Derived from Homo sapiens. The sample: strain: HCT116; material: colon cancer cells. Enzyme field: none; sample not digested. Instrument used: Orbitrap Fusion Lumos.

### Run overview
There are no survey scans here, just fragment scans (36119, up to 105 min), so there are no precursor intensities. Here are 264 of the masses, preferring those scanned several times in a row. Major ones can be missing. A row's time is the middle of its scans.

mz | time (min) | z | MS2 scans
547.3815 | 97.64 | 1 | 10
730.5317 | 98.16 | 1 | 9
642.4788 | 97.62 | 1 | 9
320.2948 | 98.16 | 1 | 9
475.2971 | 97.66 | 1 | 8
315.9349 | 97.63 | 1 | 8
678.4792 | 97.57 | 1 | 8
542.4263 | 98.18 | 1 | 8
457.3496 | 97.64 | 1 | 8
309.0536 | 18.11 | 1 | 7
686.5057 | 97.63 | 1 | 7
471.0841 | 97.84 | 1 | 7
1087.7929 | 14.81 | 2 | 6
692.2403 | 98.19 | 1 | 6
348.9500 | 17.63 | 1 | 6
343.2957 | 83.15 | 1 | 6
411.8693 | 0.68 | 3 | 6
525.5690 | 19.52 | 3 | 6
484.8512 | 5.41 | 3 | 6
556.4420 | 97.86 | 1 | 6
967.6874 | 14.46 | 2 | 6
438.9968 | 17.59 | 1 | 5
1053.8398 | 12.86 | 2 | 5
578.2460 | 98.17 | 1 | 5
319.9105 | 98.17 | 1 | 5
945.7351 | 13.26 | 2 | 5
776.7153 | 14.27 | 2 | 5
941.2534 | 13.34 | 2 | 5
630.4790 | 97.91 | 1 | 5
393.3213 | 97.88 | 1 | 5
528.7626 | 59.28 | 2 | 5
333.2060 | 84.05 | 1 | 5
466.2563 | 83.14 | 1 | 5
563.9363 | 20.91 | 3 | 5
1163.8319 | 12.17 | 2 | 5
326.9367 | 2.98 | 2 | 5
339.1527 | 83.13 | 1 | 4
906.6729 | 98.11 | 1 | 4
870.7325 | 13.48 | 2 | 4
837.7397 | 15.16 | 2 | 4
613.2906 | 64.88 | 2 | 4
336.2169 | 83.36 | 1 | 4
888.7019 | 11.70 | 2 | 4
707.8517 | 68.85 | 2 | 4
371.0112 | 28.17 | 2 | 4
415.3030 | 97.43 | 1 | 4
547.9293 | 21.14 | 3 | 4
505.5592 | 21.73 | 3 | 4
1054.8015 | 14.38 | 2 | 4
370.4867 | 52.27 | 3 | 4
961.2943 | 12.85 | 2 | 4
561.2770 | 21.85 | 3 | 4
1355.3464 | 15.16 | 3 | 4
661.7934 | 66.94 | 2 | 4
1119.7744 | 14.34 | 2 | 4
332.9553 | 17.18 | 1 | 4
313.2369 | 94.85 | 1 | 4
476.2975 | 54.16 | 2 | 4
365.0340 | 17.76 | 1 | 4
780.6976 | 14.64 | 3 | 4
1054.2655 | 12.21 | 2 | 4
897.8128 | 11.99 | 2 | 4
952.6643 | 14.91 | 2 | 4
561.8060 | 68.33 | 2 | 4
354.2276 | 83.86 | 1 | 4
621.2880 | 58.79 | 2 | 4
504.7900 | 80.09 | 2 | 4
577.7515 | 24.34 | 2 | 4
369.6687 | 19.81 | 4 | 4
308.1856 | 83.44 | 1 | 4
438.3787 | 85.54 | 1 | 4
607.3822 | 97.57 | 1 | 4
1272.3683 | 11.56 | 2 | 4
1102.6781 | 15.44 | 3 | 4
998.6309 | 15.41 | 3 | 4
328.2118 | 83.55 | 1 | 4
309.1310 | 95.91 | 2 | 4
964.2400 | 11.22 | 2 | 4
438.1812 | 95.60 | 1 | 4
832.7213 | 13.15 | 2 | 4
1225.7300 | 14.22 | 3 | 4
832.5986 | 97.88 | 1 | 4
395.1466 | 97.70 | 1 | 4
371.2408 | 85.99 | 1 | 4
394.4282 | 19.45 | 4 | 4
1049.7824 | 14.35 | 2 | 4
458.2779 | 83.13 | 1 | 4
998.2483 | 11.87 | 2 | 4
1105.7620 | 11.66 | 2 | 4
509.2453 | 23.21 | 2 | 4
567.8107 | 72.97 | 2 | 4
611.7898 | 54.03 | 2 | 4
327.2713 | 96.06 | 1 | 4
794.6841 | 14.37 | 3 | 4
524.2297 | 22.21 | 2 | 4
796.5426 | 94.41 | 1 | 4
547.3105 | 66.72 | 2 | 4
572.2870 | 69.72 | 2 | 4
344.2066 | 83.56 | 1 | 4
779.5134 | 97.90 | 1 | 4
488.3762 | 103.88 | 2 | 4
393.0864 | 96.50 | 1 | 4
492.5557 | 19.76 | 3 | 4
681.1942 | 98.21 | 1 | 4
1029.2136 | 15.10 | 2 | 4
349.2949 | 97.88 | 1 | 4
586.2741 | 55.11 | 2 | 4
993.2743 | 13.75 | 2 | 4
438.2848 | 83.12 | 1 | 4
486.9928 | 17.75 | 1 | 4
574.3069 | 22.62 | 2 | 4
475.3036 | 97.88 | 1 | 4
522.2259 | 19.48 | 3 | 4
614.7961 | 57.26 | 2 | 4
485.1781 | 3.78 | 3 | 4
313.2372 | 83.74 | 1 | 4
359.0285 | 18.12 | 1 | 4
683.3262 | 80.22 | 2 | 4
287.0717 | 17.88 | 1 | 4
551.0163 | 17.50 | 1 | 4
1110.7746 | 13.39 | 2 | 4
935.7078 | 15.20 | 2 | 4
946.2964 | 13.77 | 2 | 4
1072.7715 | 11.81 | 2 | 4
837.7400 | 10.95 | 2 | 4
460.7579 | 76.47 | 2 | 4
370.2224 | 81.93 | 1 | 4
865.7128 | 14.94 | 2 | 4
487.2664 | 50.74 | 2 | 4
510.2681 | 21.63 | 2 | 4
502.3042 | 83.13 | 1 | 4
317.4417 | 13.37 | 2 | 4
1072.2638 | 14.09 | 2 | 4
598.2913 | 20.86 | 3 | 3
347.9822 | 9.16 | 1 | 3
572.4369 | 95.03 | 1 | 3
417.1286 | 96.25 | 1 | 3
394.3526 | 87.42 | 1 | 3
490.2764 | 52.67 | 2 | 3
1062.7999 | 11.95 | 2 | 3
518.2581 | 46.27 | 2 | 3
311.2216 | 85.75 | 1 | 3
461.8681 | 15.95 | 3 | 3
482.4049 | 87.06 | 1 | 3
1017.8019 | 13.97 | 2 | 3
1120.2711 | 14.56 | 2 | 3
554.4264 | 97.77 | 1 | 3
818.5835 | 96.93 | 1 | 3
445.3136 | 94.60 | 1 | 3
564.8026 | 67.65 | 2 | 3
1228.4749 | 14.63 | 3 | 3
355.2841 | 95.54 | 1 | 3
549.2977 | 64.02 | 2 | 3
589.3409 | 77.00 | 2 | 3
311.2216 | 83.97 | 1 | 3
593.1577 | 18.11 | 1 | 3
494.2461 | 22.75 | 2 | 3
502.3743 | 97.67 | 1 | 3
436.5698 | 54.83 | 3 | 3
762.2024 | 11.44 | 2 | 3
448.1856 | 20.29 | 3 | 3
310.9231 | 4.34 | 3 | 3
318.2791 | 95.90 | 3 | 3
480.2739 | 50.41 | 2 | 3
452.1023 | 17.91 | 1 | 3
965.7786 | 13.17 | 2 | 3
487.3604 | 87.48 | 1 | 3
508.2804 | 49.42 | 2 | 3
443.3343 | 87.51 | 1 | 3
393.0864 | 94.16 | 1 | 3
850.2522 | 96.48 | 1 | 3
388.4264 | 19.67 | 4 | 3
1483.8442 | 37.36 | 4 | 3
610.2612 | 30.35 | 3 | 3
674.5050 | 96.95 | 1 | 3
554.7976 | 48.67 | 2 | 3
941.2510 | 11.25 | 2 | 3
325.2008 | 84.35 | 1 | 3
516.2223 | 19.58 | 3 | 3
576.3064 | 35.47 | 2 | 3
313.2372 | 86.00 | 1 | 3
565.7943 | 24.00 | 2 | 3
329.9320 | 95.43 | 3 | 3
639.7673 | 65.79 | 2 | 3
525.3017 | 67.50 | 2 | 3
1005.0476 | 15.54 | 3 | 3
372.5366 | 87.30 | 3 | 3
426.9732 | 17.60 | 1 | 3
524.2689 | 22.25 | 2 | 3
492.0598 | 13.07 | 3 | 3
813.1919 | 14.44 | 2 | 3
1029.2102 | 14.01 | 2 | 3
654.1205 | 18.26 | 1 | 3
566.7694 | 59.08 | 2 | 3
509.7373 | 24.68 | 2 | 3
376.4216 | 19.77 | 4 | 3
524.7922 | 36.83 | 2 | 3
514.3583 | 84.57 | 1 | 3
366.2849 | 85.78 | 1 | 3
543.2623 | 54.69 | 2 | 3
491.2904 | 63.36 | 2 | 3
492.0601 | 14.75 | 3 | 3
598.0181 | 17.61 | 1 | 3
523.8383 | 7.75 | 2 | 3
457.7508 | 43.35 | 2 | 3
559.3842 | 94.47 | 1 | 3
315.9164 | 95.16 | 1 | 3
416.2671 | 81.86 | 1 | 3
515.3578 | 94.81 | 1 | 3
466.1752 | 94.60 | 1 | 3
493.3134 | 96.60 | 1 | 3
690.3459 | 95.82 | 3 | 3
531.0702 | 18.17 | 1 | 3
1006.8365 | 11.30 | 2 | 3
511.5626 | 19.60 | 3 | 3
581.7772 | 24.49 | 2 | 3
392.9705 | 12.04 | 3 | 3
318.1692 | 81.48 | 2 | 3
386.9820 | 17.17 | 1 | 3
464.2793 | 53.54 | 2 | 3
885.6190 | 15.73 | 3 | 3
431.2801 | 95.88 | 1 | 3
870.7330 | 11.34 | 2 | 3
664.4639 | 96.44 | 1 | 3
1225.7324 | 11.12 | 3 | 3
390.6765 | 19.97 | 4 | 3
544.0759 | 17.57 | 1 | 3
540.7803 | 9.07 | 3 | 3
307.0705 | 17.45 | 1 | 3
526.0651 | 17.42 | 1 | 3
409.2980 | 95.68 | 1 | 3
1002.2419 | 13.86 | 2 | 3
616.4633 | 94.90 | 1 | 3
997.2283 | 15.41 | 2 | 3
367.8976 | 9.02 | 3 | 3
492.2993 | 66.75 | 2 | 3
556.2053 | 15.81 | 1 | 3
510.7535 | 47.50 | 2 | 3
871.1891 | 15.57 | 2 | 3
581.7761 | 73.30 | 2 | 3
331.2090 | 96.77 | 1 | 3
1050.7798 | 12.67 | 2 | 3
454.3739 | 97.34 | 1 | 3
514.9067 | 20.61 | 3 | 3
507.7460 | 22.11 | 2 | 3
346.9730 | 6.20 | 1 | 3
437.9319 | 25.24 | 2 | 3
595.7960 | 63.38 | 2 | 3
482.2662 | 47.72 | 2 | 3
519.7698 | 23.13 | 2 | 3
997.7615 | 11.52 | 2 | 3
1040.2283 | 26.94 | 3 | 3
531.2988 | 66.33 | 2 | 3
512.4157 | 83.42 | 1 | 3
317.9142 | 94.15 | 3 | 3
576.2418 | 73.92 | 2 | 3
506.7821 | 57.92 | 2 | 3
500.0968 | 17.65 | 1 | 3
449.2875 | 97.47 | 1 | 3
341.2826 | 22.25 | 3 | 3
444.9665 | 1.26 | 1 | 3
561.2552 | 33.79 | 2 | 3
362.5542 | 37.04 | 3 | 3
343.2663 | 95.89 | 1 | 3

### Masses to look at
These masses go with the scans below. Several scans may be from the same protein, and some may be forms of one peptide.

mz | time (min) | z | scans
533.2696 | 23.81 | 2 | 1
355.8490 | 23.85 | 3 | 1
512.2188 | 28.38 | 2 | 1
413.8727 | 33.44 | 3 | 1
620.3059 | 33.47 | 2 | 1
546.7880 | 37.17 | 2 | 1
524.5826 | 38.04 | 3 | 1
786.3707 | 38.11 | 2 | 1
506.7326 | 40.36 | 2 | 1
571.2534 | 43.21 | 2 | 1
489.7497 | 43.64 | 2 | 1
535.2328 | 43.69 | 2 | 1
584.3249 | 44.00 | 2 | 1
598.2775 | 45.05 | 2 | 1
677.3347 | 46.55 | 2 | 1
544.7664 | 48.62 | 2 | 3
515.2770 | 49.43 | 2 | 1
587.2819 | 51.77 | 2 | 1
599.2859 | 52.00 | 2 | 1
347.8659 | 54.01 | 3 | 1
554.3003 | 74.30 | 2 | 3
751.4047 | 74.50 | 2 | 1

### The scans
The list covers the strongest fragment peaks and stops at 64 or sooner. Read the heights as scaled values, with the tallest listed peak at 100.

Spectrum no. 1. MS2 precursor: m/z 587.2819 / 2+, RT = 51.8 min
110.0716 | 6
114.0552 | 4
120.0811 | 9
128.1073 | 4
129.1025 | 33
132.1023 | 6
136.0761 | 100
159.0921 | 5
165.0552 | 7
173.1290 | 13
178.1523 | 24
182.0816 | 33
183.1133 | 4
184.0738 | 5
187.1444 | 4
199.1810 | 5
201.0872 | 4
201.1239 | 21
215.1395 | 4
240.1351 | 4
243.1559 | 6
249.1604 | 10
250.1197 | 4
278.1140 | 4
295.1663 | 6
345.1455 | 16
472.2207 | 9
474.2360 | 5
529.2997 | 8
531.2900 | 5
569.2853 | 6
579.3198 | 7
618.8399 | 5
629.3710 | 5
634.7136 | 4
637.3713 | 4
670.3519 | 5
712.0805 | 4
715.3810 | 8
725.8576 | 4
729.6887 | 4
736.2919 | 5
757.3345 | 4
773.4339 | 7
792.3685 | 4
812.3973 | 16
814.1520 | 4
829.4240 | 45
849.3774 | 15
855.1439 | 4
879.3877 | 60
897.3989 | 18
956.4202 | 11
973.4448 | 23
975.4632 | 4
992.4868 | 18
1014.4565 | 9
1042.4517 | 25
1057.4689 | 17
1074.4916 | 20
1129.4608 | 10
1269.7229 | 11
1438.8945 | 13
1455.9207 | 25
Peptide: VTEKAWNYY (prob. 99%)
Protein: Cytoplasmic phosphatidylinositol transfer protein 1 (PITPNC1, Q9UKF7)
Fragment ions:
136.0761,imm(Y)
159.0921,imm(W)
173.1290,a2
182.0816,y1
183.1133,b2-H2O
201.1239,b2
250.1197,internal-NY-CO
278.1140,internal-NY
345.1455,y2
529.2997,b5
715.3810,b6
812.3973,b7-NH3
829.4240,b7
956.4202,y7-NH3
973.4448,y7
975.4632,b8-NH3
992.4868,b8
1057.4689,y8-NH3
1074.4916,y8

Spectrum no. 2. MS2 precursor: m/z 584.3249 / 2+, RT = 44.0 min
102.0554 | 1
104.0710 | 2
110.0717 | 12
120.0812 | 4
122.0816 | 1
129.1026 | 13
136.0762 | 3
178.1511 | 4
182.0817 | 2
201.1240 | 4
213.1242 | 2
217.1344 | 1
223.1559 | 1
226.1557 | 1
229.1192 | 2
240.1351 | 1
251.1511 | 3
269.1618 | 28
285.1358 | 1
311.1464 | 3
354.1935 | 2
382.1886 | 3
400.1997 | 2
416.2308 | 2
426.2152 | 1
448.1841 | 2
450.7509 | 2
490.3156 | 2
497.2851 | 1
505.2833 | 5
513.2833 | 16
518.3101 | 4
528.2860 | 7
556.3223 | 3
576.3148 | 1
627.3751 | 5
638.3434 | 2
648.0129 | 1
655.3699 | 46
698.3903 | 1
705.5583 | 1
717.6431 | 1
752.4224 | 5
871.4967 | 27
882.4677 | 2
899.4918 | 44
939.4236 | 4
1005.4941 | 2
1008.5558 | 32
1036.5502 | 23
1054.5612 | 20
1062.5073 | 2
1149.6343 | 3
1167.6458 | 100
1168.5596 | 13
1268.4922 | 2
Peptide: unknown

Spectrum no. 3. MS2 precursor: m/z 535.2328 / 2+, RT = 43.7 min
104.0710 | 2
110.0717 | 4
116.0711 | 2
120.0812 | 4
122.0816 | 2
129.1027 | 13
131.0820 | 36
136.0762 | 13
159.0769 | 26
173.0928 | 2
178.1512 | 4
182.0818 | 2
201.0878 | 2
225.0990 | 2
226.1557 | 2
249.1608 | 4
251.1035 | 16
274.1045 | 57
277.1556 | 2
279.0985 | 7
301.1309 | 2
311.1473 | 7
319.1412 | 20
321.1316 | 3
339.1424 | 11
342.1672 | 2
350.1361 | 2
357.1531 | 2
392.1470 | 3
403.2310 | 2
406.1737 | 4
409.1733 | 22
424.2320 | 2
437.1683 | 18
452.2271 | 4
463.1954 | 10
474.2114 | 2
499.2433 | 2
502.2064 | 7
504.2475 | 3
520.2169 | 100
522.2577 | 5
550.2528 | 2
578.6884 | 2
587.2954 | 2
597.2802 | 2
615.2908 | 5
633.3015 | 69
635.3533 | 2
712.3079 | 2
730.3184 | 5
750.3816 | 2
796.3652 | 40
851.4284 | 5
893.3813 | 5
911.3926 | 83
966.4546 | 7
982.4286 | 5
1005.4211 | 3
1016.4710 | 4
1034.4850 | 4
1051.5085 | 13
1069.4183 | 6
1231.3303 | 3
Peptide: SADYIGGSHY (prob. 99%)
Protein: Nuclear transcription factor Y subunit beta (NFYB, P25208)
Fragment ions:
110.0717,imm(H)
131.0820,a2
136.0762,imm(Y)
159.0769,b2
182.0818,y1
225.0990,internal-SH
249.1608,internal-YI-CO
251.1035,internal-DY-CO
274.1045,b3
277.1556,internal-YI
279.0985,internal-DY
301.1309,y2-H2O
319.1412,y2
339.1424,internal-GGSH
350.1361,internal-ADY
406.1737,y3
409.1733,a4
437.1683,b4
463.1954,y4
502.2064,y5-H2O
520.2169,y5
522.2577,a5
550.2528,b5
615.2908,y6-H2O
633.3015,y6
796.3652,y7
893.3813,y8-H2O
911.3926,y8
982.4286,y9

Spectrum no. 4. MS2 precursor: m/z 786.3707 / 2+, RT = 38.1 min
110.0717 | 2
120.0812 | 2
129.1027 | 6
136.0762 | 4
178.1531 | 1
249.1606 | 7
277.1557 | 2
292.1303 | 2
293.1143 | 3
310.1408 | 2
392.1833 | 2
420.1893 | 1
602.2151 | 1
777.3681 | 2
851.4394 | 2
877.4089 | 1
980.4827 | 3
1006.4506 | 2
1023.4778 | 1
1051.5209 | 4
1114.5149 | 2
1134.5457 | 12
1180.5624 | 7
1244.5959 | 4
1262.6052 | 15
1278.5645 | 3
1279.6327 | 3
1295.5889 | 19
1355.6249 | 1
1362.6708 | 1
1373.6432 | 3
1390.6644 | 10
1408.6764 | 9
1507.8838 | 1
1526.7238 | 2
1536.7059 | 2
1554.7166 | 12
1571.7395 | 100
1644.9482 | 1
Peptide: YLDEAEREKQQY (prob. 99%)
Protein: SWI/SNF-related matrix-associated actin-dependent regulator of chromatin subfamily E member 1-related (HMG20B, Q9P0W2)
Fragment ions:
136.0762,imm(Y)
249.1606,a2
277.1557,b2
292.1303,y2-H2O
293.1143,y2-NH3
310.1408,y2
392.1833,b3
420.1893,y3-H2O
777.3681,prec-H2O++
851.4394,y6
877.4089,b7
980.4827,y7
1006.4506,b8
1051.5209,y8
1134.5457,b9
1180.5624,y9
1244.5959,b10-H2O
1262.6052,b10
1278.5645,y10-NH3
1295.5889,y10
1362.6708,a11
1373.6432,b11-NH3
1390.6644,b11
1408.6764,y11
1571.7395,prec

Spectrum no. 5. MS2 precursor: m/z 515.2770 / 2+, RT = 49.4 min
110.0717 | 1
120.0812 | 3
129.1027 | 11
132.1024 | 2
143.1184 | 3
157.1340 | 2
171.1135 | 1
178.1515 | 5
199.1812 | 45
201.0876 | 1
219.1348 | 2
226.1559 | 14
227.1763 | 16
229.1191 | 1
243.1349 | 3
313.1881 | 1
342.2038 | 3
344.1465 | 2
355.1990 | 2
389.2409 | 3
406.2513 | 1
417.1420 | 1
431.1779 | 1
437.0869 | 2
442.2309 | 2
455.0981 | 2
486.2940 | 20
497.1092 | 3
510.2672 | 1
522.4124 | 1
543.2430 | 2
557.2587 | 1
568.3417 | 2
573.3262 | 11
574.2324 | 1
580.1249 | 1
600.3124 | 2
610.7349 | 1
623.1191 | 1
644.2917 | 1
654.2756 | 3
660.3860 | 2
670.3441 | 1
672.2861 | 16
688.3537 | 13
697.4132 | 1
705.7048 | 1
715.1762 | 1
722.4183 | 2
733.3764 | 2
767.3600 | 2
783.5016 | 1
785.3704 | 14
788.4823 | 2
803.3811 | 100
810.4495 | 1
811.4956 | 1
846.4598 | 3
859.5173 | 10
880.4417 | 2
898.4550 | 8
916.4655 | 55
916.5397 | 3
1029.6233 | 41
Peptide: ILDDSPKEI (prob. 99%)
Protein: F-box only protein 8 (FBXO8, Q9NRD0)
Fragment ions:
132.1024,y1
199.1812,a2
226.1559,internal-PK
227.1763,b2
229.1191,internal-LD
243.1349,y2-H2O
313.1881,internal-SPK
342.2038,b3
344.1465,internal-LDD
355.1990,internal-PKE
389.2409,y3
431.1779,internal-LDDS
442.2309,internal-SPKE
486.2940,y4
573.3262,y5
670.3441,y6-H2O
688.3537,y6
785.3704,y7-H2O
803.3811,y7
880.4417,b8-H2O
898.4550,b8
916.4655,y8

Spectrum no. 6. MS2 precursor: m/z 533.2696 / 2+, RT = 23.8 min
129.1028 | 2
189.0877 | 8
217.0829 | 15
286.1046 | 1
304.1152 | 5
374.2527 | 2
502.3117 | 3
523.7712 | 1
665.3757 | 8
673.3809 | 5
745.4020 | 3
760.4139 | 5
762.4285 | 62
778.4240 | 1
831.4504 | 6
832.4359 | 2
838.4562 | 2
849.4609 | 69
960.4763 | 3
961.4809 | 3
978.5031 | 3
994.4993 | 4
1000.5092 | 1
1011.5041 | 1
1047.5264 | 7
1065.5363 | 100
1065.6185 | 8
Peptide: SESPYQRKA (prob. 99%)
Protein: Importin-4 (IPO4, Q8TEX9)
Fragment ions:
189.0877,a2
217.0829,b2
286.1046,b3-H2O
304.1152,b3
374.2527,y3
502.3117,y4
665.3757,y5
673.3809,internal-PYQRK
745.4020,y6-NH3
762.4285,y6
831.4504,y7-H2O
832.4359,y7-NH3
849.4609,y7
961.4809,y8-NH3
978.5031,y8
1065.5363,prec

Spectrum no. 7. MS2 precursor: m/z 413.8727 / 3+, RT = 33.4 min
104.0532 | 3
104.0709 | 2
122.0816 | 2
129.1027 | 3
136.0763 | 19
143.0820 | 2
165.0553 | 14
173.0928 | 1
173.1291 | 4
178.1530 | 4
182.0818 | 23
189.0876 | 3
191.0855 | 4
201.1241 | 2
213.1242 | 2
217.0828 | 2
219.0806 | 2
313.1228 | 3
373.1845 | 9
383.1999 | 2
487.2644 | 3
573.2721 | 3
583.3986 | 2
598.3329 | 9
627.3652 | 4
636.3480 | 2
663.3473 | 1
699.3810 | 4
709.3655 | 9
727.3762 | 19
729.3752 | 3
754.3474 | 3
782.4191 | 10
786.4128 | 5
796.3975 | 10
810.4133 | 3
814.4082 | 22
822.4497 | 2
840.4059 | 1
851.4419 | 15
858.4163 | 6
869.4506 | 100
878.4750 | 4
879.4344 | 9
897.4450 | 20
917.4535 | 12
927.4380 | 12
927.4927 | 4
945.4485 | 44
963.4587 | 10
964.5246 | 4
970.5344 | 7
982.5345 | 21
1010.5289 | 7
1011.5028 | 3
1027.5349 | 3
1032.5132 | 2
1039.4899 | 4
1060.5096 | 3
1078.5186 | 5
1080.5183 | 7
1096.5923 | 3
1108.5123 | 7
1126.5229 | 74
Peptide: ISERPKESMY (prob. 99%)
Protein: Krueppel-like factor 10 (KLF10, Q13118)
Fragment ions:
104.0532,imm(M)
136.0763,imm(Y)
173.1291,a2
182.0818,y1
201.1241,b2
313.1228,y2
373.1845,internal-SER
573.2721,internal-PKESM
754.3474,y6
822.4497,b7-H2O
927.4927,b8
1039.4899,y8
1108.5123,y9-H2O
1126.5229,y9

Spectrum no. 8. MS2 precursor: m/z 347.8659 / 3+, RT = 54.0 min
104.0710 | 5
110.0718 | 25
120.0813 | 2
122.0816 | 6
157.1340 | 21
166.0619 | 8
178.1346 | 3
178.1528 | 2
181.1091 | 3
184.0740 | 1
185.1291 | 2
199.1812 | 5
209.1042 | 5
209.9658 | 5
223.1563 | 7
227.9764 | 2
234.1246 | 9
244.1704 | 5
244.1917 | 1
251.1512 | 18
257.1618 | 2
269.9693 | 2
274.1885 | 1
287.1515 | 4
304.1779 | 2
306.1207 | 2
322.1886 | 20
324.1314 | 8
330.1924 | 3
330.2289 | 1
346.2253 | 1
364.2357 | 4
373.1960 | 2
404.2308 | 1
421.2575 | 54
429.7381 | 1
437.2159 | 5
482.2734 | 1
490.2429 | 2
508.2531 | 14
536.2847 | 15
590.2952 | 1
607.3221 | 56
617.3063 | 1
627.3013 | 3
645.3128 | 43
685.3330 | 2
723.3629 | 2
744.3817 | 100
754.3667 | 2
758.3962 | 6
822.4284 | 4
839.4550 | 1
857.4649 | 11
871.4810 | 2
Peptide: ALLHADFRV (prob. 99%)
Protein: tRNA (guanine(26)-N(2))-dimethyltransferase (TRMT1, Q9NXH9)
Fragment ions:
110.0718,imm(H)
120.0813,imm(F)
157.1340,a2
181.1091,internal-HA-CO
185.1291,b2
209.1042,internal-HA
223.1563,internal-LH-CO
251.1512,internal-LH
257.1618,y2-NH3
274.1885,y2
304.1779,internal-FR
322.1886,internal-LHA
324.1314,internal-HAD
364.2357,internal-LLH
404.2308,y3-NH3
421.2575,y3
437.2159,internal-LHAD
490.2429,internal-ADFR
536.2847,y4
590.2952,y5-NH3
607.3221,y5
744.3817,y6
839.4550,y7-H2O
857.4649,y7

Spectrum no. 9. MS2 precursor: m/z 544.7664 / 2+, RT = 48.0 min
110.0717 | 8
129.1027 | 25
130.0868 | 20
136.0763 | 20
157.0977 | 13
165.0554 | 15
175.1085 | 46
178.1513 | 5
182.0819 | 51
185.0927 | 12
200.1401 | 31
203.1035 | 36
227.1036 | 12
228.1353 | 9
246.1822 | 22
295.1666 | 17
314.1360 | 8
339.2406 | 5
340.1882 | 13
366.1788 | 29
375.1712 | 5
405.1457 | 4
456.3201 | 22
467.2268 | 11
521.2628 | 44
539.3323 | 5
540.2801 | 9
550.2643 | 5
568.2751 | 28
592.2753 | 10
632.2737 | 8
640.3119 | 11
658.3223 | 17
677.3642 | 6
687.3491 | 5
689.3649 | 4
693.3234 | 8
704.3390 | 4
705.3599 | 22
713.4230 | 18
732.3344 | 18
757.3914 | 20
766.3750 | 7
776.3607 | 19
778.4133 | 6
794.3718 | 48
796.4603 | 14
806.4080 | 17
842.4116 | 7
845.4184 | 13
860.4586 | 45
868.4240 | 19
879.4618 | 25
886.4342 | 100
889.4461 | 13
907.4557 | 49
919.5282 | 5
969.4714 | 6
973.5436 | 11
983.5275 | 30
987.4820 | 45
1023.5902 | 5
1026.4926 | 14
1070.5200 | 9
Peptide: TTEVHPELY (prob. 99%)
Protein: Endoplasmic reticulum-Golgi intermediate compartment protein 3 (ERGIC3, Q9Y282)
Fragment ions:
110.0717,imm(H)
136.0763,imm(Y)
175.1085,a2
182.0819,y1
185.0927,b2-H2O
203.1035,b2
227.1036,internal-PE
295.1666,y2
314.1360,b3-H2O
340.1882,internal-PEL
366.1788,internal-EVH
467.2268,internal-TEVH
521.2628,y4
540.2801,a5
550.2643,b5-H2O
568.2751,b5
640.3119,y5-H2O
658.3223,y5
757.3914,y6
766.3750,a7
776.3607,b7-H2O
794.3718,b7
868.4240,y7-H2O
879.4618,a8
886.4342,y7
889.4461,b8-H2O
907.4557,b8
969.4714,y8-H2O
987.4820,y8
Likely also present: NLM[Oxidation]EQPIKV (2+), giving b2 228.1353, y2 246.1822, b3 375.1712, y4 456.3201, b5 632.2737, y6 713.4230, b7 842.4116, y7 860.4586, y8 973.5436

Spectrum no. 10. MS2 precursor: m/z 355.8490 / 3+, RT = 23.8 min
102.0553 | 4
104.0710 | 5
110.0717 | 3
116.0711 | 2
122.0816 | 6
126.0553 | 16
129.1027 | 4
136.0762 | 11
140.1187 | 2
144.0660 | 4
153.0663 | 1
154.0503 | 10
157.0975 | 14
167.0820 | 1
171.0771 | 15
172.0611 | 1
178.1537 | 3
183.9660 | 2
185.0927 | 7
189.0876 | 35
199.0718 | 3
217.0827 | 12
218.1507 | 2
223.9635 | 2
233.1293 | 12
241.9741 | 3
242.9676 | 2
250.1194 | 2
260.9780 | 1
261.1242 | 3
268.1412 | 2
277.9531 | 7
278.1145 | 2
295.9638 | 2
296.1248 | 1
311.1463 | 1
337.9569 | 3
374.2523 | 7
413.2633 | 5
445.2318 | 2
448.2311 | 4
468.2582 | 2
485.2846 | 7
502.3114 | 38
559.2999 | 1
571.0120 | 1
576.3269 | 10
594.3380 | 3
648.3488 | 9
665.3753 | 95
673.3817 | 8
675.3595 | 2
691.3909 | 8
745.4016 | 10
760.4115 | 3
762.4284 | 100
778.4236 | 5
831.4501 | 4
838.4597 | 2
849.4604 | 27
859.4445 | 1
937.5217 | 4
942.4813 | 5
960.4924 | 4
Same neutral mass as scan 6, in a different charge state and at about the same time. The peaks in common include scan 6's b2, y3, y4, y5, y6 and y7.
Peptide: SESPYQRKA (prob. 99%)
Protein: Importin-4 (IPO4, Q8TEX9)
Fragment ions:
102.0553,imm(E)
136.0762,imm(Y)
157.0975,internal-SP-CO
167.0820,internal-SP-H2O
185.0927,internal-SP
189.0876,a2
199.0718,b2-H2O
217.0827,b2
218.1507,y2
233.1293,internal-PY-CO
261.1242,internal-PY
374.2523,y3
413.2633,internal-QRK
448.2311,internal-YQR
485.2846,y4-NH3
502.3114,y4
576.3269,internal-YQRK
648.3488,y5-NH3
665.3753,y5
673.3817,internal-PYQRK
745.4016,y6-NH3
762.4284,y6
831.4501,y7-H2O
849.4604,y7
960.4924,y8-H2O

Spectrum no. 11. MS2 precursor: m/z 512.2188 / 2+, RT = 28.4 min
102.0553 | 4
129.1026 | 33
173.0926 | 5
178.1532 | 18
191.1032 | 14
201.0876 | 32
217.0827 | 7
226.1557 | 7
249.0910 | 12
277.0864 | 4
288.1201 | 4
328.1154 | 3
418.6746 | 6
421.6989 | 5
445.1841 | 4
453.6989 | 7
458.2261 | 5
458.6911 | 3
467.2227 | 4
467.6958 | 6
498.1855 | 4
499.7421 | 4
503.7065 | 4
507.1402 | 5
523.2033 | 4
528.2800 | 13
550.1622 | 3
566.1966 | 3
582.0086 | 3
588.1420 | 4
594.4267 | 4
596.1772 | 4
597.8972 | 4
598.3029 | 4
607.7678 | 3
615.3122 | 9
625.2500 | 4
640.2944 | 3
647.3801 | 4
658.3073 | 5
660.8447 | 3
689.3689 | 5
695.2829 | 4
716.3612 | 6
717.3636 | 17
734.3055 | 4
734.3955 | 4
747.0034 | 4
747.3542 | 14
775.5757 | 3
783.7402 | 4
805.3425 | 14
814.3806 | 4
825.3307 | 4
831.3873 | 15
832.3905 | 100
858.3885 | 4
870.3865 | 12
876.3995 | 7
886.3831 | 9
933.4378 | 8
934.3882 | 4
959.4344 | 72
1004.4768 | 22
Peptide: M[Oxidation]EDDKVAEA (prob. 99%)
Protein: Sister chromatid cohesion protein PDS5 homolog A (PDS5A, Q29RF7)
Fragment ions:
102.0553,imm(E)
201.0876,y2-H2O
249.0910,a2
277.0864,b2
328.1154,b3-CH4SO
458.6911,b8-H2O++
467.6958,b8++
503.7065,prec-NH3++
507.1402,b4
734.3055,b6
747.3542,y7
805.3425,b7
858.3885,y8-H2O
870.3865,b8-CH4SO
876.3995,y8
934.3882,b8

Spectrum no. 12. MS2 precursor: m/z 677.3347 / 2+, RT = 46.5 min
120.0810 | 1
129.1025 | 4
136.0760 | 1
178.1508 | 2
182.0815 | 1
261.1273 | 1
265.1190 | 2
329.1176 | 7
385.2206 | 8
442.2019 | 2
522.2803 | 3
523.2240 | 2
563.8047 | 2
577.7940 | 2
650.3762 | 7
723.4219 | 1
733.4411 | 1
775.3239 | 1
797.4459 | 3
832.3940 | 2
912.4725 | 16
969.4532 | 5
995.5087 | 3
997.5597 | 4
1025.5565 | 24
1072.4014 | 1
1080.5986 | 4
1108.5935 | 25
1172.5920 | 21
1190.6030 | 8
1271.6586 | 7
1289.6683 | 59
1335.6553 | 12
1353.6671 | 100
Peptide: RLDHKFDLM[Oxidation]Y (prob. 99%)
Protein: Tubulin alpha-1A chain (TUBA1A, Q71U36) (or a close relative)
Fragment ions:
120.0810,imm(F)
136.0760,imm(Y)
182.0815,y1
265.1190,y2-CH4SO
329.1176,y2
385.2206,b3
442.2019,y3
522.2803,b4
523.2240,internal-FDLM[Oxidation]
577.7940,b9-H2O++
650.3762,b5
797.4459,b6
832.3940,y6
912.4725,b7
969.4532,y7
997.5597,a8
1025.5565,b8
1108.5935,b9-CH4SO
1172.5920,b9
1353.6671,prec

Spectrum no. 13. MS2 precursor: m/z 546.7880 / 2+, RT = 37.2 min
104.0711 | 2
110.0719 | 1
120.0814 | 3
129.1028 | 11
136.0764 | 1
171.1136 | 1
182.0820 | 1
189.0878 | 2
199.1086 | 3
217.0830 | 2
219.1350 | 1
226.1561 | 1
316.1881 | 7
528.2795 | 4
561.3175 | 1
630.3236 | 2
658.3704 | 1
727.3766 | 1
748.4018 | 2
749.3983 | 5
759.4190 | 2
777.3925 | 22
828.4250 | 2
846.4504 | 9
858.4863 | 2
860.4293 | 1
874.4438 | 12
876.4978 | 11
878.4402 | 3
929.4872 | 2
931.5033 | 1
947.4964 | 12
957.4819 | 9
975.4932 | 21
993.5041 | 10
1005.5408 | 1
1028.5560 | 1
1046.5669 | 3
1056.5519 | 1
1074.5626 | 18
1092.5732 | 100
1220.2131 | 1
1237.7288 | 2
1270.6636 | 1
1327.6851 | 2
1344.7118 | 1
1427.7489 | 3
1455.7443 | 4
Peptide: SEKREFPTV (prob. 99%)
Protein: UTP--glucose-1-phosphate uridylyltransferase (UGP2, Q16851)
Fragment ions:
120.0814,imm(F)
189.0878,a2
217.0830,b2
219.1350,y2
316.1881,y3
561.3175,internal-KREF
630.3236,b5
748.4018,y6
749.3983,a6
777.3925,b6
846.4504,a7
858.4863,y7-H2O
874.4438,b7
876.4978,y7
947.4964,a8
957.4819,b8-H2O
975.4932,b8
1005.5408,y8
1092.5732,prec

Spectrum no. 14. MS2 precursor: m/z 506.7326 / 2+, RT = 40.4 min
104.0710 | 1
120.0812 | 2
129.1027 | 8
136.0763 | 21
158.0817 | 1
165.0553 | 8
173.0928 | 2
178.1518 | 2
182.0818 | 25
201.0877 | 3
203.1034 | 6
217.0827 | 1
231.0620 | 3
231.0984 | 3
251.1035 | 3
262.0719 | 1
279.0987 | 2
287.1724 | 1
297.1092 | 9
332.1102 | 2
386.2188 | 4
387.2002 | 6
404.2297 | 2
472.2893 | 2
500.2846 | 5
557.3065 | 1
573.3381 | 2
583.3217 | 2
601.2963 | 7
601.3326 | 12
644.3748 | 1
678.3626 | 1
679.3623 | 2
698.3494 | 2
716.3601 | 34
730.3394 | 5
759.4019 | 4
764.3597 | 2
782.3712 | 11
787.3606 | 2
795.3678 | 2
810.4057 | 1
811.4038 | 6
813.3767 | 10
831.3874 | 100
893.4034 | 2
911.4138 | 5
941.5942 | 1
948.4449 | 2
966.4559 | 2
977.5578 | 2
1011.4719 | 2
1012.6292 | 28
Peptide: TERLTDDY (prob. 99%)
Protein: Integrin alpha-3 (ITGA3, P26006)
Fragment ions:
136.0763,imm(Y)
182.0818,y1
203.1034,a2
217.0827,internal-TD
231.0620,internal-DD
231.0984,b2
279.0987,y2-H2O
297.1092,y2
332.1102,internal-TDD
387.2002,b3
472.2893,a4
500.2846,b4
573.3381,a5
583.3217,b5-H2O
601.3326,b5
698.3494,b6-H2O
716.3601,b6
764.3597,y6-H2O
782.3712,y6
813.3767,b7-H2O
831.3874,b7
893.4034,y7-H2O
911.4138,y7

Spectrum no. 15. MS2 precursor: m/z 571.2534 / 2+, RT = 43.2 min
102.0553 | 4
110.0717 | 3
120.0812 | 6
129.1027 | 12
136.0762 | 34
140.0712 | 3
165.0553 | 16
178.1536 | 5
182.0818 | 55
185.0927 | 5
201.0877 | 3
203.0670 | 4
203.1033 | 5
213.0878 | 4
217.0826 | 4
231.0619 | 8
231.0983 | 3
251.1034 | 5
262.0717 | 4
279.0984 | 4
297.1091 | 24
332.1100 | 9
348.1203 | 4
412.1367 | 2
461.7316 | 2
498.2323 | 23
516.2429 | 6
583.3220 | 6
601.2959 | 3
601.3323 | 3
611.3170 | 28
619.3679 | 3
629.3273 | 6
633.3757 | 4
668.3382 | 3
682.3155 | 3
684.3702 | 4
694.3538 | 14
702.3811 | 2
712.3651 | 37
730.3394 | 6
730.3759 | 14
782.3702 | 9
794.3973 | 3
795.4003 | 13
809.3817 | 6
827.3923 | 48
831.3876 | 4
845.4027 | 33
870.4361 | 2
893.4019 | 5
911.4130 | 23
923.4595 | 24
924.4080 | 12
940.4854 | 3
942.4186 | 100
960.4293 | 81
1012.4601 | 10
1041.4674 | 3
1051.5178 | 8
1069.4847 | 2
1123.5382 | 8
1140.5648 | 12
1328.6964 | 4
Compared with scan 14, this peptide measures about 129.04 Da heavier. The peaks in common include that scan's y1, y2, y6 and y7. Shifted by that mass: that scan's b3 to 516.2429 (b4 here), b4 to 629.3273 (b5 here), b5 to 730.3759 (b6 here), b6 to 845.4027 (b7 here), b7 to 960.4293 (b8 here).
Peptide: ETERLTDDY (prob. 99%)
Protein: Integrin alpha-3 (ITGA3, P26006)
Fragment ions:
102.0553,a1
136.0762,imm(Y)
182.0818,y1
203.0670,internal-DD-CO
203.1033,a2
213.0878,b2-H2O
217.0826,internal-TD
231.0619,internal-DD
231.0983,b2
279.0984,y2-H2O
297.1091,y2
332.1100,internal-TDD
412.1367,y3
498.2323,b4-H2O
516.2429,b4
601.3323,a5
611.3170,b5-H2O
629.3273,b5
702.3811,a6
712.3651,b6-H2O
730.3759,b6
782.3702,y6
827.3923,b7-H2O
845.4027,b7
893.4019,y7-H2O
911.4130,y7
942.4186,b8-H2O
960.4293,b8
1012.4601,y8

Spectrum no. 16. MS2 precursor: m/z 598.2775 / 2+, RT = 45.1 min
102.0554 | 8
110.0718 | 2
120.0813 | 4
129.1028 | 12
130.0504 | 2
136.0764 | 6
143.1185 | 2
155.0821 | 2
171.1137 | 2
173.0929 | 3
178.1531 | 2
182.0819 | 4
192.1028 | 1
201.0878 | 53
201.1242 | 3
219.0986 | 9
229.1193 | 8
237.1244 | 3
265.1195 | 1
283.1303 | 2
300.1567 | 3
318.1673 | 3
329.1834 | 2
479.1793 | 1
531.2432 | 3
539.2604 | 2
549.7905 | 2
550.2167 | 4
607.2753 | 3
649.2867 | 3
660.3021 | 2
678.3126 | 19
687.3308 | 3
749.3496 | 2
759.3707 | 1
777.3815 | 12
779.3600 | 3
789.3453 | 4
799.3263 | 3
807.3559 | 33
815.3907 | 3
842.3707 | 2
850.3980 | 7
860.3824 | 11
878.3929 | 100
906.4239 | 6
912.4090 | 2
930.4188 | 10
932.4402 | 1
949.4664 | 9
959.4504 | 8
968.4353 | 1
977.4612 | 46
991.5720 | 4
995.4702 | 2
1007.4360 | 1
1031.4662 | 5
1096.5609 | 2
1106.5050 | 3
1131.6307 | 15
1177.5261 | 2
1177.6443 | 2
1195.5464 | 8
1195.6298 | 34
Peptide: AEKSDFEAVEA (prob. 99%)
Protein: Krueppel-like factor 10 (KLF10, Q13118)
Fragment ions:
102.0554,imm(E)
120.0813,imm(F)
143.1185,internal-AV-CO
171.1137,internal-AV
173.0929,a2
201.0878,b2
201.1242,internal-VE-CO
219.0986,y2
229.1193,internal-VE
300.1567,y3-H2O
318.1673,y3
329.1834,b3
479.1793,internal-SDFE
531.2432,b5
660.3021,b6-H2O
678.3126,b6
779.3600,a7
789.3453,b7-H2O
807.3559,b7
850.3980,a8
860.3824,b8-H2O
878.3929,b8
949.4664,a9
959.4504,b9-H2O
977.4612,b9
995.4702,y9
1106.5050,b10
1195.5464,prec

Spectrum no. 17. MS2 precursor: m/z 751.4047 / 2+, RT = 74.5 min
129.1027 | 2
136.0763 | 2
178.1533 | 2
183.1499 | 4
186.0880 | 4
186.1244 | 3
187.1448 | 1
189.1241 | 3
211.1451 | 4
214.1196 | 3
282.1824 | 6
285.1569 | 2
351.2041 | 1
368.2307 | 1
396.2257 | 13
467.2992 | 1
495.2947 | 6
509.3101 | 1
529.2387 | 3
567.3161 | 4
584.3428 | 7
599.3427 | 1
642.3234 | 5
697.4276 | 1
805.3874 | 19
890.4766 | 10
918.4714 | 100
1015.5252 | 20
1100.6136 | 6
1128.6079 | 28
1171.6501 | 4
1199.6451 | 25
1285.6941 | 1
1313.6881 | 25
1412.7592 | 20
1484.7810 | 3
Peptide: REQDIYLPIANVA (prob. 99%)
Protein: Nuclear transcription factor Y subunit beta (NFYB, P25208)
Fragment ions:
136.0763,imm(Y)
183.1499,internal-LP-CO
186.0880,internal-AN
186.1244,internal-NV-CO
189.1241,y2
211.1451,internal-LP
214.1196,internal-NV
282.1824,internal-PIA
285.1569,y3-H2O
396.2257,internal-PIAN
495.2947,internal-PIANV
529.2387,b4
567.3161,y6-NH3
584.3428,y6
642.3234,b5
697.4276,y7
805.3874,b6
890.4766,a7
918.4714,b7
1015.5252,b8
1100.6136,a9
1128.6079,b9
1171.6501,a10
1199.6451,b10
1285.6941,a11
1313.6881,b11
1412.7592,b12

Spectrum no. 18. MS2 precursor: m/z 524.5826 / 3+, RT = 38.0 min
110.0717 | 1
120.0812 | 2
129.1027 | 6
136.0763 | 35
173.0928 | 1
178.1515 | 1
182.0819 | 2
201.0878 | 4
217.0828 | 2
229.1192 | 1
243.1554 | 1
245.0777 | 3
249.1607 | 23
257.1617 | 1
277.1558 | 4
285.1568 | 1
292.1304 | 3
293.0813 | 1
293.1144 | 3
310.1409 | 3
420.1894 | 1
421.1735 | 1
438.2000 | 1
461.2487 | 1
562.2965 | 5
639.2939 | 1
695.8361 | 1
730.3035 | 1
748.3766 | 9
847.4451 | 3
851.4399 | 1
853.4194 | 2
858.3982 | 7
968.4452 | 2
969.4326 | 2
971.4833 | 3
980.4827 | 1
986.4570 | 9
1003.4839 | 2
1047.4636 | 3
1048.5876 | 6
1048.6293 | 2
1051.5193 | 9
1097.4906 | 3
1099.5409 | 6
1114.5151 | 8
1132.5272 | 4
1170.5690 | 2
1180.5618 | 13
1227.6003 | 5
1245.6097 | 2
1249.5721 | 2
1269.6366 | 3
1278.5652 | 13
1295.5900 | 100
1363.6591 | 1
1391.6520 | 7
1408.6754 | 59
The same neutral mass as scan 4, in a different charge state and at about the same time. Recurring here: scan 4's b2, y2, y6, y7, y8, y9, y10 and y11.
Peptide: YLDEAEREKQQY (prob. 99%)
Protein: SWI/SNF-related matrix-associated actin-dependent regulator of chromatin subfamily E member 1-related (HMG20B, Q9P0W2)
Fragment ions:
136.0763,imm(Y)
173.0928,internal-EA-CO
182.0819,y1
201.0878,internal-EA
217.0828,internal-DE-CO
229.1192,internal-LD
245.0777,internal-DE
249.1607,a2
257.1617,internal-KQ
277.1558,b2
292.1304,y2-H2O
293.1144,y2-NH3
310.1409,y2
420.1894,y3-H2O
421.1735,y3-NH3
438.2000,y3
639.2939,y10-H2O++
695.8361,b11++
851.4399,y6
980.4827,y7
1051.5193,y8
1180.5618,y9
1278.5652,y10-NH3
1295.5900,y10
1391.6520,y11-NH3
1408.6754,y11

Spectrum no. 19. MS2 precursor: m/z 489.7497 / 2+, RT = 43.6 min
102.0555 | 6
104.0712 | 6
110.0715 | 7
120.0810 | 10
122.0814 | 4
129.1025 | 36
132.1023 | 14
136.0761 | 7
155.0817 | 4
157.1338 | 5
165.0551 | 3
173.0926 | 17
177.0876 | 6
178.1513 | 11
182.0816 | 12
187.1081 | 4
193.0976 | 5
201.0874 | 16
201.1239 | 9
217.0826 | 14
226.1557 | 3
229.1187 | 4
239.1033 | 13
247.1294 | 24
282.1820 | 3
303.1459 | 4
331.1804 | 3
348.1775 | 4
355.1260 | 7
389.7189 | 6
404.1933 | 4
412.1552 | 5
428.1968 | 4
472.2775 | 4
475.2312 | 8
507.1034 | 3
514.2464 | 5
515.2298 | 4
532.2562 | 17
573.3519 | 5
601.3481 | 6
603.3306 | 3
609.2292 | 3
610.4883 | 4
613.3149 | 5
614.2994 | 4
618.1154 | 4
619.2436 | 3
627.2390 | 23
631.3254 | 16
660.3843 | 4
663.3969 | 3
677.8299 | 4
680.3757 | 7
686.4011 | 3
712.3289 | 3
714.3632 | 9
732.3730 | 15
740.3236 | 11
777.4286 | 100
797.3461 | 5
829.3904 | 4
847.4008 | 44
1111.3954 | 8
Peptide: KMANSVTDL (prob. 99%)
Protein: N-alpha-acetyltransferase 35, NatC auxiliary subunit (NAA35, Q5VZE5)
Fragment ions:
132.1023,y1
229.1187,y2-H2O
247.1294,y2
331.1804,b3
348.1775,y3
428.1968,b4-NH3
514.2464,b5-H2O
515.2298,b5-NH3
532.2562,b5
603.3306,a6
613.3149,b6-H2O
614.2994,b6-NH3
631.3254,b6
714.3632,b7-H2O
732.3730,b7
829.3904,b8-H2O
847.4008,b8

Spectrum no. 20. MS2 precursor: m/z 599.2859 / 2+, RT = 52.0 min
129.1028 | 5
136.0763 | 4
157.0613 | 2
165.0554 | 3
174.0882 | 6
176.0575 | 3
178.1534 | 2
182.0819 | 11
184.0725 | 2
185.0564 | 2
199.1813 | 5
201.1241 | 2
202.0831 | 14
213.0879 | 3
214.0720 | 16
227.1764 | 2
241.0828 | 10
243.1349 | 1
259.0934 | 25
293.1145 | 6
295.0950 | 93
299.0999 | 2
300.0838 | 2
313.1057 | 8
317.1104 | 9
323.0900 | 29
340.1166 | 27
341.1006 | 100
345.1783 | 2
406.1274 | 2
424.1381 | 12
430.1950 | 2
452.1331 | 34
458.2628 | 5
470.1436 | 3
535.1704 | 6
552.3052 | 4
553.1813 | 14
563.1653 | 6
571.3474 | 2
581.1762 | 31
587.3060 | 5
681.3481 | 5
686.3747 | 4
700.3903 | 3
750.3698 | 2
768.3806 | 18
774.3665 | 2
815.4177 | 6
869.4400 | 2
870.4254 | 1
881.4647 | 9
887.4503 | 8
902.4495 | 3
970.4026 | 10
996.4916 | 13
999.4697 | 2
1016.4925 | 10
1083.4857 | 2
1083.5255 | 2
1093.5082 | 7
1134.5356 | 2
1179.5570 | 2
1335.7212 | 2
Peptide: NSDLSEKLEY (prob. 99%)
Protein: Centromere protein F (CENPF, P49454)
Fragment ions:
136.0763,imm(Y)
174.0882,a2
182.0819,y1
184.0725,b2-H2O
185.0564,b2-NH3
202.0831,b2
293.1145,y2-H2O
299.0999,b3-H2O
300.0838,b3-NH3
317.1104,b3
345.1783,internal-SEK
430.1950,b4
458.2628,internal-LSEK
552.3052,y4
681.3481,y5
750.3698,y6-H2O
768.3806,y6
774.3665,b7
869.4400,b8-H2O
870.4254,b8-NH3
881.4647,y7
887.4503,b8
996.4916,y8
999.4697,b9-NH3
1016.4925,b9
1083.5255,y9

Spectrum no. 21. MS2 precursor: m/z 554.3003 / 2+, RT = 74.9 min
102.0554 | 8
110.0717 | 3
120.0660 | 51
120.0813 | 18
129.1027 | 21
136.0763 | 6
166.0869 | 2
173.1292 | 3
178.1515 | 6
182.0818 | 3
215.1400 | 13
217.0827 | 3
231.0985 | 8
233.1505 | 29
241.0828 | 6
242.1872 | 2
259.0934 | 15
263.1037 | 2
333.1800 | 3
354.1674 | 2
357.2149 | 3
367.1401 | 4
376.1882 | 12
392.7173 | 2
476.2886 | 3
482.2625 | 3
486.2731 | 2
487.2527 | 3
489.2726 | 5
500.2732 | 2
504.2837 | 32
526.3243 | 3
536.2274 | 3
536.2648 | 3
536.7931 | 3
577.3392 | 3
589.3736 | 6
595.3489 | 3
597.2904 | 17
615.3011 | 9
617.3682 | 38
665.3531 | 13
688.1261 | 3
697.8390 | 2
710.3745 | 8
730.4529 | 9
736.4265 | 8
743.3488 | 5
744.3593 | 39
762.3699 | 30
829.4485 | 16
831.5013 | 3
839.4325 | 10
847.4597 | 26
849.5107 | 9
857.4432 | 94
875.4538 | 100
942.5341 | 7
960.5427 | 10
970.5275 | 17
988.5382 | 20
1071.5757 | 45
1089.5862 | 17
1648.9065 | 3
Peptide: EEIKDFLLT (prob. 99%)
Protein: Large ribosomal subunit protein eL38 (RPL38, P63173)
Fragment ions:
102.0554,a1
120.0660,y1
120.0813,imm(F)
215.1400,y2-H2O
231.0985,a2
233.1505,y2
241.0828,b2-H2O
242.1872,internal-IK
259.0934,b2
263.1037,internal-DF
354.1674,b3-H2O
357.2149,internal-IKD
376.1882,internal-DFL
482.2625,b4-H2O
489.2726,internal-DFLL
500.2732,b4
504.2837,internal-IKDF
597.2904,b5-H2O
615.3011,b5
736.4265,y6
744.3593,b6-H2O
762.3699,b6
831.5013,y7-H2O
847.4597,a7
849.5107,y7
857.4432,b7-H2O
875.4538,b7
960.5427,y8-H2O
970.5275,b8-H2O
988.5382,b8

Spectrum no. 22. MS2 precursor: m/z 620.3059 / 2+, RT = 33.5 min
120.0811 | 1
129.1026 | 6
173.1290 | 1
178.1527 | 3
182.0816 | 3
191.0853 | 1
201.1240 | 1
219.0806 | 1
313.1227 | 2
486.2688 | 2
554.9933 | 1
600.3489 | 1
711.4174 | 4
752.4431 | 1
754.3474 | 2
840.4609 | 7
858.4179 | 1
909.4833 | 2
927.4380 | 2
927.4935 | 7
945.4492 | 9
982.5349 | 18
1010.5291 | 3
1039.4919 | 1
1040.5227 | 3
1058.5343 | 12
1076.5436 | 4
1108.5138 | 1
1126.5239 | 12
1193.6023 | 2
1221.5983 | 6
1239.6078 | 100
Same neutral mass as scan 7, in a different charge state and at about the same time. The peaks in common include that scan's b2, b8, y1, y2, y6, y8 and y9.
Peptide: ISERPKESMY (prob. 99%)
Protein: Krueppel-like factor 10 (KLF10, Q13118)
Fragment ions:
173.1290,a2
182.0816,y1
201.1240,b2
313.1227,y2
486.2688,b4
711.4174,b6
754.3474,y6
840.4609,b7
909.4833,b8-H2O
927.4935,b8
1039.4919,y8
1040.5227,b9-H2O
1058.5343,b9
1108.5138,y9-H2O
1126.5239,y9
1239.6078,prec

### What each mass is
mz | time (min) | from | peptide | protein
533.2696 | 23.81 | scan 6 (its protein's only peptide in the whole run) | SESPYQRKA | IPO4 (rests on one peptide)
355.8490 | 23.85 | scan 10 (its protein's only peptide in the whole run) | SESPYQRKA | IPO4 (rests on one peptide)
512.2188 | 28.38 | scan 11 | M[Oxidation]EDDKVAEA | PDS5A
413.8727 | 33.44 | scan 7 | ISERPKESMY | KLF10
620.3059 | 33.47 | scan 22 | ISERPKESMY | KLF10
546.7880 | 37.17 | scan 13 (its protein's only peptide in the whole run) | SEKREFPTV | UGP2 (rests on one peptide)
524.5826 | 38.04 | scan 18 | YLDEAEREKQQY | HMG20B
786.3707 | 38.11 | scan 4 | YLDEAEREKQQY | HMG20B
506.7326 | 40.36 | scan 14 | TERLTDDY | ITGA3
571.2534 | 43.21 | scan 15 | ETERLTDDY | ITGA3
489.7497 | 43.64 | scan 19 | KMANSVTDL | NAA35
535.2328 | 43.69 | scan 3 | SADYIGGSHY | NFYB
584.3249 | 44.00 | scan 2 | unknown | -
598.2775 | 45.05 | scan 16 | AEKSDFEAVEA | KLF10
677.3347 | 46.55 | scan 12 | RLDHKFDLM[Oxidation]Y | TUBA1A (or a close relative)
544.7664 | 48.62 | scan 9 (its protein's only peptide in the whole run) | TTEVHPELY | ERGIC3 (rests on one peptide)
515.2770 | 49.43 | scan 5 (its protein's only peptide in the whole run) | ILDDSPKEI | FBXO8 (rests on one peptide)
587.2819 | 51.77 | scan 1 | VTEKAWNYY | PITPNC1
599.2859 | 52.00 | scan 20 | NSDLSEKLEY | CENPF
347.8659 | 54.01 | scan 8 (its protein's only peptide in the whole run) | ALLHADFRV | TRMT1 (rests on one peptide)
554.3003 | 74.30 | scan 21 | EEIKDFLLT | RPL38
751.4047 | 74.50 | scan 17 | REQDIYLPIANVA | NFYB

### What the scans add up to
- Scans 3 and 17: 2 peptides of Nuclear transcription factor Y subunit beta (NFYB, P25208). These scans cover residues 18-27 and 53-65 of its 207 residues.
- Scans 7, 16 and 22: 2 peptides of Krueppel-like factor 10 (KLF10, Q13118). These scans cover residues 19-28 and 34-44 of its 480 residues.
- Scans 14 and 15: 2 peptides of Integrin alpha-3 (ITGA3, P26006). These scans cover residues 1043-1051 of its 1051 residues.